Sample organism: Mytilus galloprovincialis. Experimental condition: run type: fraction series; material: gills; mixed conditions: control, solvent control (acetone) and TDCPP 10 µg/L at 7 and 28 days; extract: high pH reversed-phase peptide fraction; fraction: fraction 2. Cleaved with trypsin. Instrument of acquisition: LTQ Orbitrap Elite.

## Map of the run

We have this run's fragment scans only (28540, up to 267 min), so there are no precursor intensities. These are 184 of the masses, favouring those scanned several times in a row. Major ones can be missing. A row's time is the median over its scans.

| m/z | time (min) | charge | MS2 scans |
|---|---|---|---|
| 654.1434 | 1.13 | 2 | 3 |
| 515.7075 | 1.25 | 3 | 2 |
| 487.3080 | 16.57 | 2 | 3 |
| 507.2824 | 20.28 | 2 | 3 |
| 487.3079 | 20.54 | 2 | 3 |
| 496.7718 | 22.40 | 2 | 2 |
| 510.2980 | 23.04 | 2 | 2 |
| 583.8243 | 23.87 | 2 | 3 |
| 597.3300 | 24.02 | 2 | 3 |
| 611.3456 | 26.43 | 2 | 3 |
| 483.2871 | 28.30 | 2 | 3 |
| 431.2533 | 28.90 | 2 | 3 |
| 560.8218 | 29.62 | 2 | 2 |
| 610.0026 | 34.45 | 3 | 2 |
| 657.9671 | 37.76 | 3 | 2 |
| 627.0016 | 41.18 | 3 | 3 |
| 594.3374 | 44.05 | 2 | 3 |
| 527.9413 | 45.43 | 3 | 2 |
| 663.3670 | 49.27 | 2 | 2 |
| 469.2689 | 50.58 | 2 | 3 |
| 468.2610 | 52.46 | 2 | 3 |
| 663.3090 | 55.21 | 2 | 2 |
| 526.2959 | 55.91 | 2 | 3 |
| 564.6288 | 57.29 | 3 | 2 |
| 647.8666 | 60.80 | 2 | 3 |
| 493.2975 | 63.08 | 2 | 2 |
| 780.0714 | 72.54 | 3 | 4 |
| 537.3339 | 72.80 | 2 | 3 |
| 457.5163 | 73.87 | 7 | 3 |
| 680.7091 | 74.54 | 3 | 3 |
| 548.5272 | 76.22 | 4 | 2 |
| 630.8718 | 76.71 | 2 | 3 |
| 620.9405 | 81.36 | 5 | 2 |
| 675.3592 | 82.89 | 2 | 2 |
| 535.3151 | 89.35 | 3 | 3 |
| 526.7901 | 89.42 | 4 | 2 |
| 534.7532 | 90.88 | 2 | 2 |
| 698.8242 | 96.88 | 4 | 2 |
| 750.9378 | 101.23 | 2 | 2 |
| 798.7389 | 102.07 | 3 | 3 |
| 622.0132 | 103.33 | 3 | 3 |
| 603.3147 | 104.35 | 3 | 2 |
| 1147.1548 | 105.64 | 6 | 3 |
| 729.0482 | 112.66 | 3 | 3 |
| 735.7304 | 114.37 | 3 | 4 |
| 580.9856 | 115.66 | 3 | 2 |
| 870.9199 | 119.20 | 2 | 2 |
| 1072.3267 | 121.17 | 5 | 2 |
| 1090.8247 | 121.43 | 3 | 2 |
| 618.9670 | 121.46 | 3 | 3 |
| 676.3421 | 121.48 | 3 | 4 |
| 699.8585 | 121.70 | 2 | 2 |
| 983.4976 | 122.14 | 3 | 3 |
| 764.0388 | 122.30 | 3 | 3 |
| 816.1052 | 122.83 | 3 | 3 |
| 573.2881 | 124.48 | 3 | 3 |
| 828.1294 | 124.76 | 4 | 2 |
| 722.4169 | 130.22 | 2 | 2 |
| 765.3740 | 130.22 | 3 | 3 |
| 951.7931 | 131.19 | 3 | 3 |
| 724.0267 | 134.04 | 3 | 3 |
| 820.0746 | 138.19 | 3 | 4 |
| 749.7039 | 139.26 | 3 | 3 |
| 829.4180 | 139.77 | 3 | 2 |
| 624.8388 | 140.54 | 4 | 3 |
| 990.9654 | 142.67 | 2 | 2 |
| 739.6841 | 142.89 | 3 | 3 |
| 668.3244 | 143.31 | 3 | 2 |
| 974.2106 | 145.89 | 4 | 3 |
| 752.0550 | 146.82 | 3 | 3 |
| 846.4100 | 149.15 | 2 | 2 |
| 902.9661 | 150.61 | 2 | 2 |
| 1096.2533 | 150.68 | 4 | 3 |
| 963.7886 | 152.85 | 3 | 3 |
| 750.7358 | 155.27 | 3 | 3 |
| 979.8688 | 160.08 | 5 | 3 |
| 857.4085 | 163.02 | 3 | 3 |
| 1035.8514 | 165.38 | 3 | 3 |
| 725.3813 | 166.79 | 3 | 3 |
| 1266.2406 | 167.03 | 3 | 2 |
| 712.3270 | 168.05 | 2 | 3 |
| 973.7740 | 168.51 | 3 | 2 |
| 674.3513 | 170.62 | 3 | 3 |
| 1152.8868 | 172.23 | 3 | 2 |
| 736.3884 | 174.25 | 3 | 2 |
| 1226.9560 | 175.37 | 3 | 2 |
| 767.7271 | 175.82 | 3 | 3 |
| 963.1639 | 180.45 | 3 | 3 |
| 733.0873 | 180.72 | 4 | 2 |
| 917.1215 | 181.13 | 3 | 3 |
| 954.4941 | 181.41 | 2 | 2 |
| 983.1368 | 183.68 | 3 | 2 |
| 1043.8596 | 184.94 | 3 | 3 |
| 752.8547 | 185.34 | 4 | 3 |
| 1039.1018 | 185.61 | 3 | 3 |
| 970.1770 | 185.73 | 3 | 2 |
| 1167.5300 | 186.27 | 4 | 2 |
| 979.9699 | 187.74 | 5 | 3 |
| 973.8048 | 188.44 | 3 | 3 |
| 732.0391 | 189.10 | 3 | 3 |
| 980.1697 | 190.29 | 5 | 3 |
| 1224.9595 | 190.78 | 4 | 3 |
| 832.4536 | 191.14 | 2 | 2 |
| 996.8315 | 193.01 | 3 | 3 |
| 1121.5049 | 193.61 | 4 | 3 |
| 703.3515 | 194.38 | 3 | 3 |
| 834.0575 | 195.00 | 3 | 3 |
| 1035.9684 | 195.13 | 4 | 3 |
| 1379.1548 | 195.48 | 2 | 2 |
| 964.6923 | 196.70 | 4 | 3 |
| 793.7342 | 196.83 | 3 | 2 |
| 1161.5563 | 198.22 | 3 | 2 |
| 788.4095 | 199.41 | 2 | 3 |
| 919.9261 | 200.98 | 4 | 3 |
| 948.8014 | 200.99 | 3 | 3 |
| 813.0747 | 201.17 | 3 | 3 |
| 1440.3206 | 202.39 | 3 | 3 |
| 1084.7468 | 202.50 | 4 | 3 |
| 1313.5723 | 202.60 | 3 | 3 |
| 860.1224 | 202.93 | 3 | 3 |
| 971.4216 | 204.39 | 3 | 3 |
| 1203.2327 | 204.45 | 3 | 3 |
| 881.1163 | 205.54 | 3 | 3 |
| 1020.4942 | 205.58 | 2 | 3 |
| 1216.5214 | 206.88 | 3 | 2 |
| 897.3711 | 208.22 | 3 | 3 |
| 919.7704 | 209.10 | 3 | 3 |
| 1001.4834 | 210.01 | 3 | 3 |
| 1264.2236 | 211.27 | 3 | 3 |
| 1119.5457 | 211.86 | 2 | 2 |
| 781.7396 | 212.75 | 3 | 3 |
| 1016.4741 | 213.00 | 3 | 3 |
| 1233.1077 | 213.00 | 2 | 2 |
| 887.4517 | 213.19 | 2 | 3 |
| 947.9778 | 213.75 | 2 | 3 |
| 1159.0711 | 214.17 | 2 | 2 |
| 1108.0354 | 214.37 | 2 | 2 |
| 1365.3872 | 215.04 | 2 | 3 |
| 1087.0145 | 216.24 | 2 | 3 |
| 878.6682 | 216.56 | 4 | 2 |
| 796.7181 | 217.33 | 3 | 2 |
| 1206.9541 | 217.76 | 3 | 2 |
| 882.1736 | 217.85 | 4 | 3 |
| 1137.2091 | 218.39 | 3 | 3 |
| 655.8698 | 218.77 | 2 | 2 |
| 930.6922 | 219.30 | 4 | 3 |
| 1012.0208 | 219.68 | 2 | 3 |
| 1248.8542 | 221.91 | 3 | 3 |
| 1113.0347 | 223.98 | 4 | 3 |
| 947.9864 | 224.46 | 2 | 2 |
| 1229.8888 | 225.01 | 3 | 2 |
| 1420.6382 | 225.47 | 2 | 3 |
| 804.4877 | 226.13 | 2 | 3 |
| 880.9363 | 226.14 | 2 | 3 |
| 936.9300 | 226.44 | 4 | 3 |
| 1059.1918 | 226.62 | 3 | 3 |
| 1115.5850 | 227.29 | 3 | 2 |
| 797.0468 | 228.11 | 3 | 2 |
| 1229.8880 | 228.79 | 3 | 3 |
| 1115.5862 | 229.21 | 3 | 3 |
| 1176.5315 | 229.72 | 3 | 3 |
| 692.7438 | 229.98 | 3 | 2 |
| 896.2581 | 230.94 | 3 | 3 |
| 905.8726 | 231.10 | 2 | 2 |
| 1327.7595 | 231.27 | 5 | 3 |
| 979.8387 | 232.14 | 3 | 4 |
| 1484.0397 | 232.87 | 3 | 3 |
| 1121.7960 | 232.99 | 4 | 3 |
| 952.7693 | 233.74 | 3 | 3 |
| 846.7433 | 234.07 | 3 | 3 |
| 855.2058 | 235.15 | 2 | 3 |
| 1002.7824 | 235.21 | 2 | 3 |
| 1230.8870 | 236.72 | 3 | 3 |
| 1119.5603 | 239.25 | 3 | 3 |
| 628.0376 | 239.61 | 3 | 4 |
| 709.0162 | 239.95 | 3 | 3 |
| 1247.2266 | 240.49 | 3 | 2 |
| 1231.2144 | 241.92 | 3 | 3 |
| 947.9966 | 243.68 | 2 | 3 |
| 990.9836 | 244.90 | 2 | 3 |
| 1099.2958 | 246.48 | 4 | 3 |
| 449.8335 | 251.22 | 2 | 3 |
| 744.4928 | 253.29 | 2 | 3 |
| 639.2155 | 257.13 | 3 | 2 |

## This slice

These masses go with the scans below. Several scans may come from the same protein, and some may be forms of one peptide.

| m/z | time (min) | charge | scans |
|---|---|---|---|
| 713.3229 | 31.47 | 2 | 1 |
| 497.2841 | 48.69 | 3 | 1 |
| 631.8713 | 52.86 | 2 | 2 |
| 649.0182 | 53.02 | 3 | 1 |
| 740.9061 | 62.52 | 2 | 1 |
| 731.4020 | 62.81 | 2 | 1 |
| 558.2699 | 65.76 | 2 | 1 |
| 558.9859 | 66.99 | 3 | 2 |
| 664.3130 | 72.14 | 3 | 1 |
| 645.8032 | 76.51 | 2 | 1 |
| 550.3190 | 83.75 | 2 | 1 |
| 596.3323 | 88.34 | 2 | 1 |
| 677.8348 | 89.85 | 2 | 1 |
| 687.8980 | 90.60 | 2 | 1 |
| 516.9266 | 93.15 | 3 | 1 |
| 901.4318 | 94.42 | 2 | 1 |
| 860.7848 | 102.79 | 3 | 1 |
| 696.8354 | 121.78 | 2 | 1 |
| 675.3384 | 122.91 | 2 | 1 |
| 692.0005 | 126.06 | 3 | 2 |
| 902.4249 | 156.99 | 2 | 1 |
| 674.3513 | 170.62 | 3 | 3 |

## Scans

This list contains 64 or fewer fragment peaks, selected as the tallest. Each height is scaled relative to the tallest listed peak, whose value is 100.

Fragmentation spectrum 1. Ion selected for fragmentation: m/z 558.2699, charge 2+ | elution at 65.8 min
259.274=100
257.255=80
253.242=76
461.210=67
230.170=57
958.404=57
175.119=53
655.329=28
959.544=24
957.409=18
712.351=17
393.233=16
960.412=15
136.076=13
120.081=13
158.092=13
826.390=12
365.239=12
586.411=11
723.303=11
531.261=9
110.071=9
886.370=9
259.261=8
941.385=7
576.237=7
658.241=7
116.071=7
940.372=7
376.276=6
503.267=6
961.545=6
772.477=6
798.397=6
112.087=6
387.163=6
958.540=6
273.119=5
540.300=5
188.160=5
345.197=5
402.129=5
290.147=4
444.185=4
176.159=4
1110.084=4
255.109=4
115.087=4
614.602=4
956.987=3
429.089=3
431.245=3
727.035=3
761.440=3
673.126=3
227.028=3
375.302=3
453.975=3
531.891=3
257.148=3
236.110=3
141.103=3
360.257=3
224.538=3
Top candidate: [+229.1629]-YFDGNDR
Posterior probability: 99%
Annotation:
175.119	y1+
290.147	y2+
461.210	y4+
576.237	y5+
723.303	y6+
393.233	b1+
540.300	b2+
655.329	b3+
712.351	b4+
826.390	b5+
158.092	y1-NH3+
273.119	y2-NH3+
387.163	y3-NH3+
444.185	y4-NH3+
365.239	a1+
798.397	a5+
402.129	internal DGND
112.087	Imm-R-NH3
120.081	Imm-F
136.076	Imm-Y
230.170	intact tag

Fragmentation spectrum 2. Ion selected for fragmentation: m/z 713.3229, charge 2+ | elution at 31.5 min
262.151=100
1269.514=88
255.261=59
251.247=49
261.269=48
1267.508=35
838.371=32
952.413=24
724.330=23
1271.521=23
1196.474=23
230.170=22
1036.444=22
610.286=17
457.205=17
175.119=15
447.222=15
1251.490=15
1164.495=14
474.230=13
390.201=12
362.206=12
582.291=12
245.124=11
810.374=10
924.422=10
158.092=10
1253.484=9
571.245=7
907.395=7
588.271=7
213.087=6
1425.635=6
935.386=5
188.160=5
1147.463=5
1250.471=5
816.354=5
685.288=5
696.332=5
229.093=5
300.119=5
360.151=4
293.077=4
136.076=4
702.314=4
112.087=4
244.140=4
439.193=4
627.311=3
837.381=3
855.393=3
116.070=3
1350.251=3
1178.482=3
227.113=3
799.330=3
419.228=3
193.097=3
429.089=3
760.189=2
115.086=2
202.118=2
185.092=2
Top candidate: [+229.1629]-C[+57.0215]GYNNNPDSR
Posterior probability: 99%
Annotation:
175.119	y1+
262.151	y2+
474.230	y4+
588.271	y5+
702.314	y6+
816.354	y7+
1036.444	y9+
390.201	b1+
447.222	b2+
610.286	b3+
724.330	b4+
838.371	b5+
952.413	b6+
1164.495	b8+
158.092	y1-NH3+
244.140	y2-H2O+
245.124	y2-NH3+
360.151	y3-NH3+
457.205	y4-NH3+
571.245	y5-NH3+
685.288	y6-NH3+
799.330	y7-NH3+
935.386	b6-NH3+
1147.463	b8-NH3+
362.206	a1+
419.228	a2+
582.291	a3+
696.332	a4+
810.374	a5+
924.422	a6+
1425.635	precursor+
185.092	internal PD-CO
213.087	internal PD
229.093	internal NN
300.119	internal PDS
112.087	Imm-R-NH3
136.076	Imm-Y
230.170	intact tag

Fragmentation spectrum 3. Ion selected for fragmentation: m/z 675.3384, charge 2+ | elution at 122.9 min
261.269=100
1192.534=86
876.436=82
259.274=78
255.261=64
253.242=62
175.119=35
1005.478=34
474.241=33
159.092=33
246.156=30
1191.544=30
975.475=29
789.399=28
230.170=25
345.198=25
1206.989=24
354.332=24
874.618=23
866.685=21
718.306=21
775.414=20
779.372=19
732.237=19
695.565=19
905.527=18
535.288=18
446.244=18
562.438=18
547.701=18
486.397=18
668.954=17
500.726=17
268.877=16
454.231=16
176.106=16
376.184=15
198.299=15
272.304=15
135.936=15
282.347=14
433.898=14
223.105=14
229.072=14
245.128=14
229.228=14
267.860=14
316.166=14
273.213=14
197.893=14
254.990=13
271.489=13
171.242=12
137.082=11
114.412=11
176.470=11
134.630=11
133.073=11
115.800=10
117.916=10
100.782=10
Top candidate: [+229.1629]-DEPFAWEAR
Posterior probability: 99%
Annotation:
175.119	y1+
246.156	y2+
876.436	y7+
1005.478	y8+
345.198	b1+
474.241	b2+
789.399	b5+
975.475	b6+
446.244	a2+
316.166	internal PFA
159.092	Imm-W
230.170	intact tag

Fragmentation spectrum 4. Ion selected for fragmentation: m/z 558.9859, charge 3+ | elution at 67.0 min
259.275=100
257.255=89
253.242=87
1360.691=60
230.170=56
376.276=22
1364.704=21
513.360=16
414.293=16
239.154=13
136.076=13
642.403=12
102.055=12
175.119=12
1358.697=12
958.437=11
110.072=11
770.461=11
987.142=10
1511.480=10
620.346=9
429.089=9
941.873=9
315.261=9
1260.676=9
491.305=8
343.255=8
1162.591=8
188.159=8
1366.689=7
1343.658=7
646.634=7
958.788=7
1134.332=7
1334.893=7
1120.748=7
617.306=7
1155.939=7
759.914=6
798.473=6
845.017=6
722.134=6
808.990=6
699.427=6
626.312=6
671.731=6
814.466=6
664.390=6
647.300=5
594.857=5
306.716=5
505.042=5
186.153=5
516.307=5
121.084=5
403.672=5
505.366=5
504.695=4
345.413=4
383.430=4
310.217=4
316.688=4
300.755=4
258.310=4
Top candidate: [+229.1629]-LAVEQEREDK[+229.1629]
Posterior probability: 90%
Annotation:
376.276	y1+
491.305	y2+
620.346	y3+
1162.591	y7+
343.255	b1+
414.293	b2+
513.360	b3+
642.403	b4+
770.461	b5+
315.261	a1+
102.055	Imm-E
230.170	intact tag

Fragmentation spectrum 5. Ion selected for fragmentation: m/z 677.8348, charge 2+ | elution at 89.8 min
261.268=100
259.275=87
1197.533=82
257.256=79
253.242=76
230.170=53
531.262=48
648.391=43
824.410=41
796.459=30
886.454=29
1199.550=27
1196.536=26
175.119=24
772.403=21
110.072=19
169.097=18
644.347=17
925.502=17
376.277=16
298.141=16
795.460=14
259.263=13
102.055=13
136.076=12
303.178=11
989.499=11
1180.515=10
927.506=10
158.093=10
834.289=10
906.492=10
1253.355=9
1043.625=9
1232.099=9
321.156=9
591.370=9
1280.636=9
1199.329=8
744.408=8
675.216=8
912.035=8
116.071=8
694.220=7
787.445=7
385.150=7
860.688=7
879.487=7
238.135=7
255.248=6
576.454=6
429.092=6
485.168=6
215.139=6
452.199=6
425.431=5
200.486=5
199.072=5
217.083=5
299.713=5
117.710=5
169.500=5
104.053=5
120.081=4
Top candidate: [+229.1629]-GEDLQNMYR
Posterior probability: 75%
Annotation:
175.119	y1+
824.410	y6+
531.262	b3+
644.347	b4+
772.403	b5+
886.454	b6+
158.093	y1-NH3+
321.156	y2-NH3+
452.199	y3-NH3+
744.408	a5+
102.055	Imm-E
104.053	Imm-M
136.076	Imm-Y
230.170	intact tag

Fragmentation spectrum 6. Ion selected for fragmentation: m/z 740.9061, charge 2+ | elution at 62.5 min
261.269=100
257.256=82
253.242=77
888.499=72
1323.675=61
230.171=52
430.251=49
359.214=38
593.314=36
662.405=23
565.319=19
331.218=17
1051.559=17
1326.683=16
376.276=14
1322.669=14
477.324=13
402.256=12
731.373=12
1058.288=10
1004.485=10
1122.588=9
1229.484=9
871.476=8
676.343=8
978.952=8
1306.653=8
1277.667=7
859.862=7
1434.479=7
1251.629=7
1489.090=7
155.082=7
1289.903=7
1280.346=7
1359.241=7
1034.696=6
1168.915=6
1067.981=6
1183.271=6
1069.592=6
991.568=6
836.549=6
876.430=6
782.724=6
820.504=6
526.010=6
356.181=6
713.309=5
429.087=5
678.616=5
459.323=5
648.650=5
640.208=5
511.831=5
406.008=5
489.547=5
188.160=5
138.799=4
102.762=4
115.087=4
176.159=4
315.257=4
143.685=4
Top candidate: [+229.1629]-EAYPEGQTK[+229.1629]
Posterior probability: 99%
Annotation:
376.276	y1+
477.324	y2+
662.405	y4+
888.499	y6+
1051.559	y7+
1122.588	y8+
359.214	b1+
430.251	b2+
593.314	b3+
876.430	b6+
1004.485	b7+
871.476	y6-NH3+
331.218	a1+
402.256	a2+
565.319	a3+
230.171	intact tag

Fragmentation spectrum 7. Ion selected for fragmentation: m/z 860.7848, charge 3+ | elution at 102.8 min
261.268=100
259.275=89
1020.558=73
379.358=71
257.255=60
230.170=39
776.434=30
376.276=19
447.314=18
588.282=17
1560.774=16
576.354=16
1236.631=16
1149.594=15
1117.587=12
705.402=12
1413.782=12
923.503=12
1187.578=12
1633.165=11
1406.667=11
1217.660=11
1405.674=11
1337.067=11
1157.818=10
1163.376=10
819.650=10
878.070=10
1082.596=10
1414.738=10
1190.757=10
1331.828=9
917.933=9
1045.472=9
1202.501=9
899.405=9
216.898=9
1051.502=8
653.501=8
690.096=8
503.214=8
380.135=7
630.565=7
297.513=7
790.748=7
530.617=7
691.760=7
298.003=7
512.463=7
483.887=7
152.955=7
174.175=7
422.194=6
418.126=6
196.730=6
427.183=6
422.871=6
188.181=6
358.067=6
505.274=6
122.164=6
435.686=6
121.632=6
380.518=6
Top candidate: [+229.1629]-QDDK[+229.1629]GDQVSEPFAEEAK[+229.1629]
Posterior probability: 99%
Annotation:
376.276	y1+
447.314	y2+
576.354	y3+
705.402	y4+
776.434	y5+
923.503	y6+
1020.558	y7+
1149.594	y8+
1236.631	y9+
588.282	b3+
1117.587	b6+
230.170	intact tag

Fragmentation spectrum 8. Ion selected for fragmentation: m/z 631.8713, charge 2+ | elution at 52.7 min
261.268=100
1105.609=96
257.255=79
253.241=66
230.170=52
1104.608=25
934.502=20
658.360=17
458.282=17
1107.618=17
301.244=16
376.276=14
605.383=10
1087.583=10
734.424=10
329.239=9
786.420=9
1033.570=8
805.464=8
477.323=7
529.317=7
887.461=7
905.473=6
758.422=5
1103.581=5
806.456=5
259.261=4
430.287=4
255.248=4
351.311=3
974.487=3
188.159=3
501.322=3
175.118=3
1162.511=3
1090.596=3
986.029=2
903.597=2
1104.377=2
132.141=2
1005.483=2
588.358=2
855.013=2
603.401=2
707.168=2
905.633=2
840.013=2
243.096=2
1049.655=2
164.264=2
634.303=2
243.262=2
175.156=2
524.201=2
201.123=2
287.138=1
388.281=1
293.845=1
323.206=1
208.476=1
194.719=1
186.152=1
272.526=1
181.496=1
Top candidate: [+229.1629]-VEAEQTK[+229.1629]
Posterior probability: 99%
Annotation:
376.276	y1+
477.323	y2+
605.383	y3+
734.424	y4+
805.464	y5+
934.502	y6+
329.239	b1+
458.282	b2+
529.317	b3+
658.360	b4+
786.420	b5+
887.461	b6+
588.358	y3-NH3+
301.244	a1+
430.287	a2+
501.322	a3+
758.422	a5+
230.170	intact tag

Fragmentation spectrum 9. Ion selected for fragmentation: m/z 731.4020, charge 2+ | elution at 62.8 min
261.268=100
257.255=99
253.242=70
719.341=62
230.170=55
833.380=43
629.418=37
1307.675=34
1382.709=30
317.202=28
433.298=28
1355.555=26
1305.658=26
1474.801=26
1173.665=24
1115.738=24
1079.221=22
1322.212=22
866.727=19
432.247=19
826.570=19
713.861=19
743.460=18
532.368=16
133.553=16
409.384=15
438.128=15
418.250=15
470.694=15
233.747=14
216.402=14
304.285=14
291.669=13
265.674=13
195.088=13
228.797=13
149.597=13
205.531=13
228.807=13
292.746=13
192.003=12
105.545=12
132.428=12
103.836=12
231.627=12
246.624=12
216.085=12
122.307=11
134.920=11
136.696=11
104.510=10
Top candidate: [+229.1629]-STGEDNPVGK[+229.1629]
Posterior probability: 99%
Annotation:
433.298	y2+
532.368	y3+
629.418	y4+
743.460	y5+
317.202	b1+
418.250	b2+
719.341	b5+
833.380	b6+
230.170	intact tag

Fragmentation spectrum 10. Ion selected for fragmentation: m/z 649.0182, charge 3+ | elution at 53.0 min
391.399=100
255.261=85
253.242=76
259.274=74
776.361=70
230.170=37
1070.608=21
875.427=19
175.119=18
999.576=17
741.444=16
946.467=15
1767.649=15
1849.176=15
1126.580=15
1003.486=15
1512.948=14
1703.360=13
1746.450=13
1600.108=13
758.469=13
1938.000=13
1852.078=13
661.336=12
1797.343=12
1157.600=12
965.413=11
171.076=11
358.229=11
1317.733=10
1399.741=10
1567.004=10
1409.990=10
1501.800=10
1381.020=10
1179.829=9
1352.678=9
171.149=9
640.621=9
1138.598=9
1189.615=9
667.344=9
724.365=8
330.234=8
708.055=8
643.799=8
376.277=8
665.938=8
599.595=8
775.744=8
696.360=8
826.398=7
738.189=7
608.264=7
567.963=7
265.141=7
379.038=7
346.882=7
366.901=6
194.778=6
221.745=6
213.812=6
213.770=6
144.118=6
Top candidate: [+229.1629]-QSTDDVAGPSPEK[+229.1629]R
Posterior probability: 99%
Annotation:
175.119	y1+
758.469	y4+
999.576	y7+
1070.608	y8+
1399.741	y11+
358.229	b1+
661.336	b4+
776.361	b5+
875.427	b6+
946.467	b7+
1003.486	b8+
741.444	y4-NH3+
330.234	a1+
230.170	intact tag

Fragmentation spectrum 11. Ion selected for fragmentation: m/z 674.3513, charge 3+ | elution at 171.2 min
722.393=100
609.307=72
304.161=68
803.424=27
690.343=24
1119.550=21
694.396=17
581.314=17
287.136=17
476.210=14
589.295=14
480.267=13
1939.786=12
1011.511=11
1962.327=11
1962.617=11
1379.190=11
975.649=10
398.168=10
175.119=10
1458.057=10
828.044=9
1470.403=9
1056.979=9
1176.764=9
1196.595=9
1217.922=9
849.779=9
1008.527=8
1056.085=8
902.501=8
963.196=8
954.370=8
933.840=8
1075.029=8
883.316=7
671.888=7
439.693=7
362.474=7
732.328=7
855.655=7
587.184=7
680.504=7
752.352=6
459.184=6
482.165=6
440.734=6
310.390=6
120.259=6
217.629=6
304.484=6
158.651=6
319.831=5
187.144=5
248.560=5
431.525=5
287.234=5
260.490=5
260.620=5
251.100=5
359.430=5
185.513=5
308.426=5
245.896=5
Top candidate: [+229.1629]-SYELPDGQVITIGDER
Posterior probability: 99%
Annotation:
175.119	y1+
304.161	y2+
476.210	y4+
589.295	y5+
690.343	y6+
803.424	y7+
902.501	y8+
480.267	b2+
609.307	b3+
722.393	b4+
1119.550	b8+
287.136	y2-NH3+
459.184	y4-NH3+
581.314	a3+
694.396	a4+
398.168	internal PDGQ

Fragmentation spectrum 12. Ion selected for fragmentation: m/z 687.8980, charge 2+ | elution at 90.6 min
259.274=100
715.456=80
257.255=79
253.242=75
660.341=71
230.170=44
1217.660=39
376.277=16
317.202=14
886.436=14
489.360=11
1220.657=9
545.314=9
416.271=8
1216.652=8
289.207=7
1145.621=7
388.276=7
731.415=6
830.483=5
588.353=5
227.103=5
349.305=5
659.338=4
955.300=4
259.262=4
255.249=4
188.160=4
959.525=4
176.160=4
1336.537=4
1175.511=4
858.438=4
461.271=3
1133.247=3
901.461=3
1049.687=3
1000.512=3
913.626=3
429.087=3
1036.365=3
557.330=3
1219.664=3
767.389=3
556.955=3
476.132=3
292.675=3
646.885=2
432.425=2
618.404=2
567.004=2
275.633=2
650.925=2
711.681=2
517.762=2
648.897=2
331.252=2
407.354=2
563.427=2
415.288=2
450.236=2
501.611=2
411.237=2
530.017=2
Top candidate: [+229.1629]-SVEDPELK[+229.1629]
Posterior probability: 99%
Annotation:
376.277	y1+
489.360	y2+
618.404	y3+
715.456	y4+
830.483	y5+
959.525	y6+
317.202	b1+
416.271	b2+
545.314	b3+
660.341	b4+
886.436	b6+
289.207	a1+
388.276	a2+
858.438	a6+
230.170	intact tag

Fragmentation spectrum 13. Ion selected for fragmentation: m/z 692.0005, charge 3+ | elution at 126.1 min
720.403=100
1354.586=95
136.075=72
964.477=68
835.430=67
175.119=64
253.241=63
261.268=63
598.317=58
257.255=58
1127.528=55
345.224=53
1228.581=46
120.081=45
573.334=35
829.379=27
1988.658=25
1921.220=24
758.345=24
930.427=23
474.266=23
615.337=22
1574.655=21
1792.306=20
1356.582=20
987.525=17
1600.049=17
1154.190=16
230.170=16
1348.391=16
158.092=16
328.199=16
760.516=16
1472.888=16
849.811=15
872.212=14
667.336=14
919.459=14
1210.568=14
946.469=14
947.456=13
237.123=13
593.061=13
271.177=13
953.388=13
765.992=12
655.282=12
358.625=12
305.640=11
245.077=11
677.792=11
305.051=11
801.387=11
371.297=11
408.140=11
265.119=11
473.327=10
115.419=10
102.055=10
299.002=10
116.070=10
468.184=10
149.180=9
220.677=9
Top candidate: [+229.1629]-NRDC[+57.0215]ATYEDFVEGLR
Posterior probability: 99%
Annotation:
175.119	y1+
345.224	y3+
474.266	y4+
573.334	y5+
720.403	y6+
835.430	y7+
964.477	y8+
1127.528	y9+
1228.581	y10+
615.337	b3+
947.456	b6+
1354.586	b9+
677.792	b9++
158.092	y1-NH3+
271.177	y2-NH3+
328.199	y3-NH3+
946.469	y8-H2O+
1210.568	y10-H2O+
598.317	b3-NH3+
758.345	b4-NH3+
829.379	b5-NH3+
930.427	b6-NH3+
919.459	a6+
237.123	internal TY-CO
245.077	internal ED
265.119	internal TY
408.140	internal YED
102.055	Imm-E
120.081	Imm-F
136.075	Imm-Y
230.170	intact tag

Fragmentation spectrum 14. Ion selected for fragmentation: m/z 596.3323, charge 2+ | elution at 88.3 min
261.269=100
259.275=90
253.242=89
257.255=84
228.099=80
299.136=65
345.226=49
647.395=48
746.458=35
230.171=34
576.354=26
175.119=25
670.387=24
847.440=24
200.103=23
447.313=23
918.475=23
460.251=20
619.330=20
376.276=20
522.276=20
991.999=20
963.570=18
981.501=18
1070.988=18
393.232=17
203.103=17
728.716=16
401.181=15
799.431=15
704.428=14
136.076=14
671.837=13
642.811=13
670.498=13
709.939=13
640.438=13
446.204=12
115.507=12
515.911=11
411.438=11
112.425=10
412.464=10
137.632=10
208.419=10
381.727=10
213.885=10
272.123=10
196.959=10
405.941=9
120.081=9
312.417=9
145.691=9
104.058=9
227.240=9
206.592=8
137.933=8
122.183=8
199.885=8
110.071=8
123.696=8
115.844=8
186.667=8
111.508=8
Top candidate: [+229.1629]-YEPIN[+0.9840]AVR
Posterior probability: 99%
Annotation:
175.119	y1+
345.226	y3+
460.251	y4+
670.387	y6+
799.431	y7+
393.232	b1+
522.276	b2+
619.330	b3+
847.440	b5+
918.475	b6+
136.076	Imm-Y
230.171	intact tag

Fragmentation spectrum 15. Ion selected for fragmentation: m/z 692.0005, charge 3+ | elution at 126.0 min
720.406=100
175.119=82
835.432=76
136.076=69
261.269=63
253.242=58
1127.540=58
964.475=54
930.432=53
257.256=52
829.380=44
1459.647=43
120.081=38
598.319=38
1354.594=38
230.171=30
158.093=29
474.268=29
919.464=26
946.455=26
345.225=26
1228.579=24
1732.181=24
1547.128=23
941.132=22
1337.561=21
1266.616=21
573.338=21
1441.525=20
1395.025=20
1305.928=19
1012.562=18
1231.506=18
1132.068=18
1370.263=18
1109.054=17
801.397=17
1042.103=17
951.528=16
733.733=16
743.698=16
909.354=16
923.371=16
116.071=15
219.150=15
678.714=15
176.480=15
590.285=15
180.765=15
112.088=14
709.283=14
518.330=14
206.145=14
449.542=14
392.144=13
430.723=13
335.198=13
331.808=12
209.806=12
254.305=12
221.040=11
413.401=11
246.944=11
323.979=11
Same precursor as scan 13 and at about the same time. The peaks in common include scan 13's y3+, y4+, y5+, y6+, y7+, y8+, y9+ and y10+.
Top candidate: [+229.1629]-NRDC[+57.0215]ATYEDFVEGLR
Posterior probability: 99%
Annotation:
175.119	y1+
345.225	y3+
474.268	y4+
573.338	y5+
720.406	y6+
835.432	y7+
964.475	y8+
1127.540	y9+
1228.579	y10+
1459.647	y12+
1354.594	b9+
158.093	y1-NH3+
598.319	b3-NH3+
829.380	b5-NH3+
930.432	b6-NH3+
1337.561	b9-NH3+
392.144	internal EDF
112.088	Imm-R-NH3
120.081	Imm-F
136.076	Imm-Y
230.171	intact tag

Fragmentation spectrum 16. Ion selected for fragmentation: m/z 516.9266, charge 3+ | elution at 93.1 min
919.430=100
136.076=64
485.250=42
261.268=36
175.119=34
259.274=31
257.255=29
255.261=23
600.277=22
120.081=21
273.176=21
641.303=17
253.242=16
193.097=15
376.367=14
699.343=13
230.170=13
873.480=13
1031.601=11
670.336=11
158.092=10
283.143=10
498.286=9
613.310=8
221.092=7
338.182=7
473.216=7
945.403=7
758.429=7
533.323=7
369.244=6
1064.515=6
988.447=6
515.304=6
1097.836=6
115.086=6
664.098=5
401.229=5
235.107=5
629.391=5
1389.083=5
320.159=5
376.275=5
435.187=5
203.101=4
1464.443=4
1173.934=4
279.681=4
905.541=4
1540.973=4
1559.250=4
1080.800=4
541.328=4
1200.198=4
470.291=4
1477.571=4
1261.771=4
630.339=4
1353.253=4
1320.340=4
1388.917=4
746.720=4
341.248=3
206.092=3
Top candidate: [+229.1629]-REDGYVDFYR
Posterior probability: 99%
Annotation:
175.119	y1+
338.182	y2+
485.250	y3+
600.277	y4+
699.343	y5+
919.430	y7+
630.339	b3+
1064.515	b7+
158.092	y1-NH3+
498.286	b2-NH3+
613.310	b3-NH3+
670.336	b4-NH3+
193.097	internal GY-CO
221.092	internal GY
320.159	internal GYV
435.187	internal DGYV
120.081	Imm-F
136.076	Imm-Y
230.170	intact tag

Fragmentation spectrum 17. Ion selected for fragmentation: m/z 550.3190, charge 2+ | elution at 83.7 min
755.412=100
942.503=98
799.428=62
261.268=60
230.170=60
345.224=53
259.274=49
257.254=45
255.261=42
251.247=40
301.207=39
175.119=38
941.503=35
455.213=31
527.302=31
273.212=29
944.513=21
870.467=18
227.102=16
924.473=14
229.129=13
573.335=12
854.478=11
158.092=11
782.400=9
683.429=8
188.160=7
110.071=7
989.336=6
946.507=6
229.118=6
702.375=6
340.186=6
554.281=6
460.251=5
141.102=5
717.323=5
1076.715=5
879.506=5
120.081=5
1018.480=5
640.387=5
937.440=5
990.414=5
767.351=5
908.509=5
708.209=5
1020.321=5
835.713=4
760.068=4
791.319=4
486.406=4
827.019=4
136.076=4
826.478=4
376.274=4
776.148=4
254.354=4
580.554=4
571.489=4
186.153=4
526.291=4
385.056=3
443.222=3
Top candidate: [+229.1629]-APELDVAR
Posterior probability: 99%
Annotation:
175.119	y1+
345.224	y3+
460.251	y4+
573.335	y5+
702.375	y6+
799.428	y7+
301.207	b1+
527.302	b3+
640.387	b4+
755.412	b5+
854.478	b6+
158.092	y1-NH3+
229.129	y2-NH3+
443.222	y4-NH3+
782.400	y7-NH3+
273.212	a1+
340.186	internal PEL
455.213	internal PELD
554.281	internal PELDV
230.170	intact tag

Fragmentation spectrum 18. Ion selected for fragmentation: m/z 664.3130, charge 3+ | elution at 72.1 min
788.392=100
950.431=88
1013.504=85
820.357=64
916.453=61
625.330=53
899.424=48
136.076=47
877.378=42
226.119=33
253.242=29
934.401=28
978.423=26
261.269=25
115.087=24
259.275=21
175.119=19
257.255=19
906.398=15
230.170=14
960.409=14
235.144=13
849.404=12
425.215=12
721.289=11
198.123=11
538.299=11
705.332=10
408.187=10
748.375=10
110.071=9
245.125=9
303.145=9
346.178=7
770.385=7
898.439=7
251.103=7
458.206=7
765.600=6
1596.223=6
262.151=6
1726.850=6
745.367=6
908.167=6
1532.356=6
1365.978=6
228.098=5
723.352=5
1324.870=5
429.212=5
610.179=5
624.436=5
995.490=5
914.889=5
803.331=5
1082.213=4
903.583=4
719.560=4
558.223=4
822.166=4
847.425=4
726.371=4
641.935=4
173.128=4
Top candidate: VYRDGNDGTPQYSLYSR
Posterior probability: 99%
Annotation:
175.119	y1+
262.151	y2+
425.215	y3+
538.299	y4+
625.330	y5+
788.392	y6+
916.453	y7+
1013.504	y8+
705.332	b6+
820.357	b7+
877.378	b8+
978.423	b9+
408.187	y3-NH3+
770.385	y6-H2O+
898.439	y7-H2O+
899.424	y7-NH3+
995.490	y8-H2O+
803.331	b7-NH3+
960.409	b9-H2O+
235.144	a2+
950.431	a9+
198.123	internal PQ-CO
226.119	internal PQ
251.103	internal YS
136.076	Imm-Y

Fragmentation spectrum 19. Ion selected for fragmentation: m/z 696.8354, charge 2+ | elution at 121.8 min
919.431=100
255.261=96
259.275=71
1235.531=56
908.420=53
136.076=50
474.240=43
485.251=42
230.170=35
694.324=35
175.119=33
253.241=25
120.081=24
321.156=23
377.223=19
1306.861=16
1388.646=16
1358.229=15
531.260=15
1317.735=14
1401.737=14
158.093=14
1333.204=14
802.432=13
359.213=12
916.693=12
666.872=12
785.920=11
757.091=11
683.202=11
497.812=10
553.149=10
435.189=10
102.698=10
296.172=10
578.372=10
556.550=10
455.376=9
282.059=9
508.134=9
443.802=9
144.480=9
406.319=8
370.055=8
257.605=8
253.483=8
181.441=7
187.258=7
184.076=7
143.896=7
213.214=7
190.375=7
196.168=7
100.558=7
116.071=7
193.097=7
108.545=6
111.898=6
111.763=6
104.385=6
Compared with scan 16, this peptide measures about 156.10 Da lighter. Shared peaks include scan 16's y1+, y3+ and y7+. Shifted by that mass: that scan's b3+ to 474.240 (b2+ here), b7+ to 908.420 (b6+ here).
Top candidate: [+229.1629]-EDGYVDFYR
Posterior probability: 98%
Annotation:
175.119	y1+
485.251	y3+
919.431	y7+
359.213	b1+
474.240	b2+
531.260	b3+
694.324	b4+
908.420	b6+
158.093	y1-NH3+
321.156	y2-NH3+
435.189	internal DGYV
120.081	Imm-F
136.076	Imm-Y
230.170	intact tag

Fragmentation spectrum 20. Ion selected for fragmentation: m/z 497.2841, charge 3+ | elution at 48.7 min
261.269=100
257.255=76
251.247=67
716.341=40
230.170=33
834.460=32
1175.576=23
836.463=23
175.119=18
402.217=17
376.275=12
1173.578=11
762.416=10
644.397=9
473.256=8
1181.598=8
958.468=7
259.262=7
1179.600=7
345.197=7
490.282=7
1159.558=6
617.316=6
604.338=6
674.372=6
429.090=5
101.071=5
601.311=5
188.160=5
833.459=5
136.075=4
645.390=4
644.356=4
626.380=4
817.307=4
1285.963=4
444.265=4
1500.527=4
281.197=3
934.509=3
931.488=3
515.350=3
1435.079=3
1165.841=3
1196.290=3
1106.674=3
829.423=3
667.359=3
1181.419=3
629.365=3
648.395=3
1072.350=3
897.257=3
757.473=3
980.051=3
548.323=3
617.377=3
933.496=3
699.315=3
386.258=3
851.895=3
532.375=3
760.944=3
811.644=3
Top candidate: [+229.1629]-GDAQDIEK[+229.1629]R
Posterior probability: 99%
Annotation:
175.119	y1+
532.375	y2+
402.217	b2+
473.256	b3+
601.311	b4+
716.341	b5+
829.423	b6+
958.468	b7+
515.350	y2-NH3+
644.397	y3-NH3+
757.473	y4-NH3+
699.315	b5-NH3+
101.071	Imm-Q
230.170	intact tag

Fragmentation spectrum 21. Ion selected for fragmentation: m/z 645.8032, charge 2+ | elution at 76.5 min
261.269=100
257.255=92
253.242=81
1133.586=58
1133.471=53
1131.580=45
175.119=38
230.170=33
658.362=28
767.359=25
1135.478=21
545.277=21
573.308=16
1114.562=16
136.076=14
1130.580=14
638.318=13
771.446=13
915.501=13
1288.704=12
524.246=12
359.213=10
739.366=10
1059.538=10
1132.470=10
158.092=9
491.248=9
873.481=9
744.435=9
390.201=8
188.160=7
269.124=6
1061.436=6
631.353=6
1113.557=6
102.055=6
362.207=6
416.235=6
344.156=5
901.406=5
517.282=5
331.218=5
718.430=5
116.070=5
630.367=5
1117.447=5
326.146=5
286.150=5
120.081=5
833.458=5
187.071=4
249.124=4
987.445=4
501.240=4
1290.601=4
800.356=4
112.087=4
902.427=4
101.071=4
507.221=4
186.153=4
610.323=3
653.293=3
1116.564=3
Top candidate: [+229.1629]-C[+57.0215]TFEYGER
Posterior probability: 99%
Annotation:
175.119	y1+
524.246	y4+
653.293	y5+
800.356	y6+
901.406	y7+
390.201	b1+
491.248	b2+
638.318	b3+
767.359	b4+
987.445	b6+
158.092	y1-NH3+
286.150	y2-H2O+
344.156	y3-NH3+
507.221	y4-NH3+
362.207	a1+
610.323	a3+
739.366	a4+
1290.601	precursor+
102.055	Imm-E
112.087	Imm-R-NH3
120.081	Imm-F
136.076	Imm-Y
230.170	intact tag

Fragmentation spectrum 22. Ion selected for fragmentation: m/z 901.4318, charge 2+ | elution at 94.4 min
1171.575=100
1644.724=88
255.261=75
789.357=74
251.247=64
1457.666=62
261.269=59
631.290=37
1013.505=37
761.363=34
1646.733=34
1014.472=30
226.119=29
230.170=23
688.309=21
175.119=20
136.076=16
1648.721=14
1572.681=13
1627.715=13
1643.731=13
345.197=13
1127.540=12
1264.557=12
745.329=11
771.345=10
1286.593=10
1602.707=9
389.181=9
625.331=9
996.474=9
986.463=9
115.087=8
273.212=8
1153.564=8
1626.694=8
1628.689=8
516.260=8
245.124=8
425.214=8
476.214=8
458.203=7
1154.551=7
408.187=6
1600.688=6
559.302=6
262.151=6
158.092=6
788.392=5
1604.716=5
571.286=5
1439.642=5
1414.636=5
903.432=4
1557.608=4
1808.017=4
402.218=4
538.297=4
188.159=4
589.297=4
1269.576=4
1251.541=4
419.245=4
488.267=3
Against scan 18, the neutral mass is about 189.07 Da lighter. Shared peaks include that scan's y1+, y2+, y3+, y4+, y5+, y6+ and y8+. Shifted by that mass: scan 18's b6+ to 516.260 (b3+ here), b7+ to 631.290 (b4+ here), b8+ to 688.309 (b5+ here), b9+ to 789.357 (b6+ here).
Top candidate: [+229.1629]-DGNDGTPQYSLYSR
Posterior probability: 99%
Annotation:
175.119	y1+
262.151	y2+
425.214	y3+
538.297	y4+
625.331	y5+
788.392	y6+
1013.505	y8+
1171.575	y10+
1286.593	y11+
1457.666	y13+
345.197	b1+
402.218	b2+
516.260	b3+
631.290	b4+
688.309	b5+
789.357	b6+
1014.472	b8+
1264.557	b10+
158.092	y1-NH3+
245.124	y2-NH3+
408.187	y3-NH3+
1153.564	y10-H2O+
1154.551	y10-NH3+
1269.576	y11-NH3+
1439.642	y13-H2O+
771.345	b6-H2O+
488.267	a3+
761.363	a6+
226.119	internal PQ
389.181	internal PQY
476.214	internal PQYS
589.297	internal PQYSL
136.076	Imm-Y
230.170	intact tag

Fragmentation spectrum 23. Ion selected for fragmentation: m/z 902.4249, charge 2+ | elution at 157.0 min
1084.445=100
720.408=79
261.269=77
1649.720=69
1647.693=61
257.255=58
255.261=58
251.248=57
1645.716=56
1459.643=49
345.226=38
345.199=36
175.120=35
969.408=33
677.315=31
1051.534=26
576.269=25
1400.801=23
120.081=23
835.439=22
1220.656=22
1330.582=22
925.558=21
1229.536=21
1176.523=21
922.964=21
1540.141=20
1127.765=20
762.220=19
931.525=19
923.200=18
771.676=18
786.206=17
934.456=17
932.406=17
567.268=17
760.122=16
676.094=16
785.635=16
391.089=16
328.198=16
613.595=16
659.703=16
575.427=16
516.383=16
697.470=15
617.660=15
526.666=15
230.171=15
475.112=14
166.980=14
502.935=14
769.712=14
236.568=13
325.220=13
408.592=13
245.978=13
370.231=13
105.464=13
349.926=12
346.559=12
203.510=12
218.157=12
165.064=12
Against scan 13, this peptide measures about 270.14 Da lighter. The peaks in common include that scan's y1+, y3+, y6+ and y7+. Shifted by that mass: scan 13's b3+ to 345.199 (b1+ here), b6+ to 677.315 (b4+ here), b9+ to 1084.445 (b7+ here).
Top candidate: [+229.1629]-DC[+57.0215]ATYEDFVEGLR
Posterior probability: 99%
Annotation:
175.120	y1+
345.226	y3+
720.408	y6+
835.439	y7+
345.199	b1+
576.269	b3+
677.315	b4+
1084.445	b7+
1330.582	b9+
1459.643	b10+
328.198	y3-NH3+
120.081	Imm-F
230.171	intact tag

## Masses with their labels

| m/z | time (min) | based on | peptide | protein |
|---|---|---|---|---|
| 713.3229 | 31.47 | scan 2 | [+229.1629]-C[+57.0215]GYNNNPDSR | Sulfhydryl light chain (A0A8B6FY03) |
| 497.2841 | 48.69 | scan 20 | [+229.1629]-GDAQDIEK[+229.1629]R | Chaperonin GroEL (A0A8B6GSX9) |
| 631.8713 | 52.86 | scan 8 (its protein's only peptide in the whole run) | [+229.1629]-VEAEQTK[+229.1629] | Protein kinase domain-containing protein (A0A8B6DPF9) (rests on one peptide) |
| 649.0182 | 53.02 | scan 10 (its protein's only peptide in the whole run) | [+229.1629]-QSTDDVAGPSPEK[+229.1629]R | C2H2-type domain-containing protein (A0A8B6CPA9) (rests on one peptide) |
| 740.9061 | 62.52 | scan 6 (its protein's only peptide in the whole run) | [+229.1629]-EAYPEGQTK[+229.1629] | WD40 repeat-containing protein SMU1 (A0A8B6H1G0) (rests on one peptide) |
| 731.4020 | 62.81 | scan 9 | [+229.1629]-STGEDNPVGK[+229.1629] | Leucine-rich repeat-containing protein 16 (A0A8B6BI20) |
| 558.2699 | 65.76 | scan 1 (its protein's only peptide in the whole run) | [+229.1629]-YFDGNDR | TPM domain-containing protein (A0A8B6H245) (rests on one peptide) |
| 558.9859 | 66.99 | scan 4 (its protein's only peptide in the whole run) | [+229.1629]-LAVEQEREDK[+229.1629] | DDRGK domain-containing protein 1 (A0A8B6H208) (rests on one peptide) |
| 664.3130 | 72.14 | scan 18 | VYRDGNDGTPQYSLYSR | Outer dense fiber protein 3 (A0A8B6DGA0) |
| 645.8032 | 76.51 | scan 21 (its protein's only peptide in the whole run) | [+229.1629]-C[+57.0215]TFEYGER | Uncharacterized protein (A0A8B6CYA5) (rests on one peptide) |
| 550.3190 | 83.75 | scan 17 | [+229.1629]-APELDVAR | Glycine--tRNA ligase (A0A8B6D126) |
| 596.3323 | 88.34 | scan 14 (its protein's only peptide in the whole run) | [+229.1629]-YEPIN[+0.9840]AVR | Transporter (A0A8B6HP71) (rests on one peptide) |
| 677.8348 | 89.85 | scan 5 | [+229.1629]-GEDLQNMYR (uncertain) | Leucine-rich repeat-containing protein 16 (A0A8B6BI20), if the peptide is right |
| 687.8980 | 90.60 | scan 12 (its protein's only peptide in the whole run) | [+229.1629]-SVEDPELK[+229.1629] | Peptidase M24 domain-containing protein (A0A8B6DFV3) (rests on one peptide) |
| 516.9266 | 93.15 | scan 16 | [+229.1629]-REDGYVDFYR | Fibrinogen-related protein (E5KXF1) |
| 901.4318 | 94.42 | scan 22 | [+229.1629]-DGNDGTPQYSLYSR | Outer dense fiber protein 3 (A0A8B6DGA0) |
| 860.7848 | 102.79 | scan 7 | [+229.1629]-QDDK[+229.1629]GDQVSEPFAEEAK[+229.1629] | Staphylococcal nuclease domain-containing protein 1 (A0A8B6CGD1) |
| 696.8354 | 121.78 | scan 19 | [+229.1629]-EDGYVDFYR | Fibrinogen-related protein (E5KXF1) |
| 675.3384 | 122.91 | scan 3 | [+229.1629]-DEPFAWEAR | Staphylococcal nuclease domain-containing protein 1 (A0A8B6CGD1) |
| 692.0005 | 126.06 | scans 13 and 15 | [+229.1629]-NRDC[+57.0215]ATYEDFVEGLR | Sulfhydryl light chain (A0A8B6FY03) |
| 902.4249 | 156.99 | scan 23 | [+229.1629]-DC[+57.0215]ATYEDFVEGLR | Sulfhydryl light chain (A0A8B6FY03) |
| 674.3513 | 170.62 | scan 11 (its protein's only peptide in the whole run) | [+229.1629]-SYELPDGQVITIGDER | Actin (A0A8B6E8X9) (rests on one peptide) |

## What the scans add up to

- Scans 2, 13, 15 and 23: 3 peptides of Sulfhydryl light chain (MGAL_10B060016, A0A8B6FY03). These scans cover residues 52-61 and 77-91 of its 148 residues.
- Scans 3 and 7: 2 peptides of Staphylococcal nuclease domain-containing protein 1 (MGAL_10B092222A, A0A8B6CGD1). These scans cover residues 126-134 and 285-301 of its 955 residues.
- Scans 16 and 19: 2 peptides of Fibrinogen-related protein (FREP_G1.8, E5KXF1). These scans cover residues 98-107 of its 262 residues.
- Scans 18 and 22: 2 peptides of Outer dense fiber protein 3 (MGAL_10B080979, A0A8B6DGA0). These scans cover residues 71-87 of its 252 residues.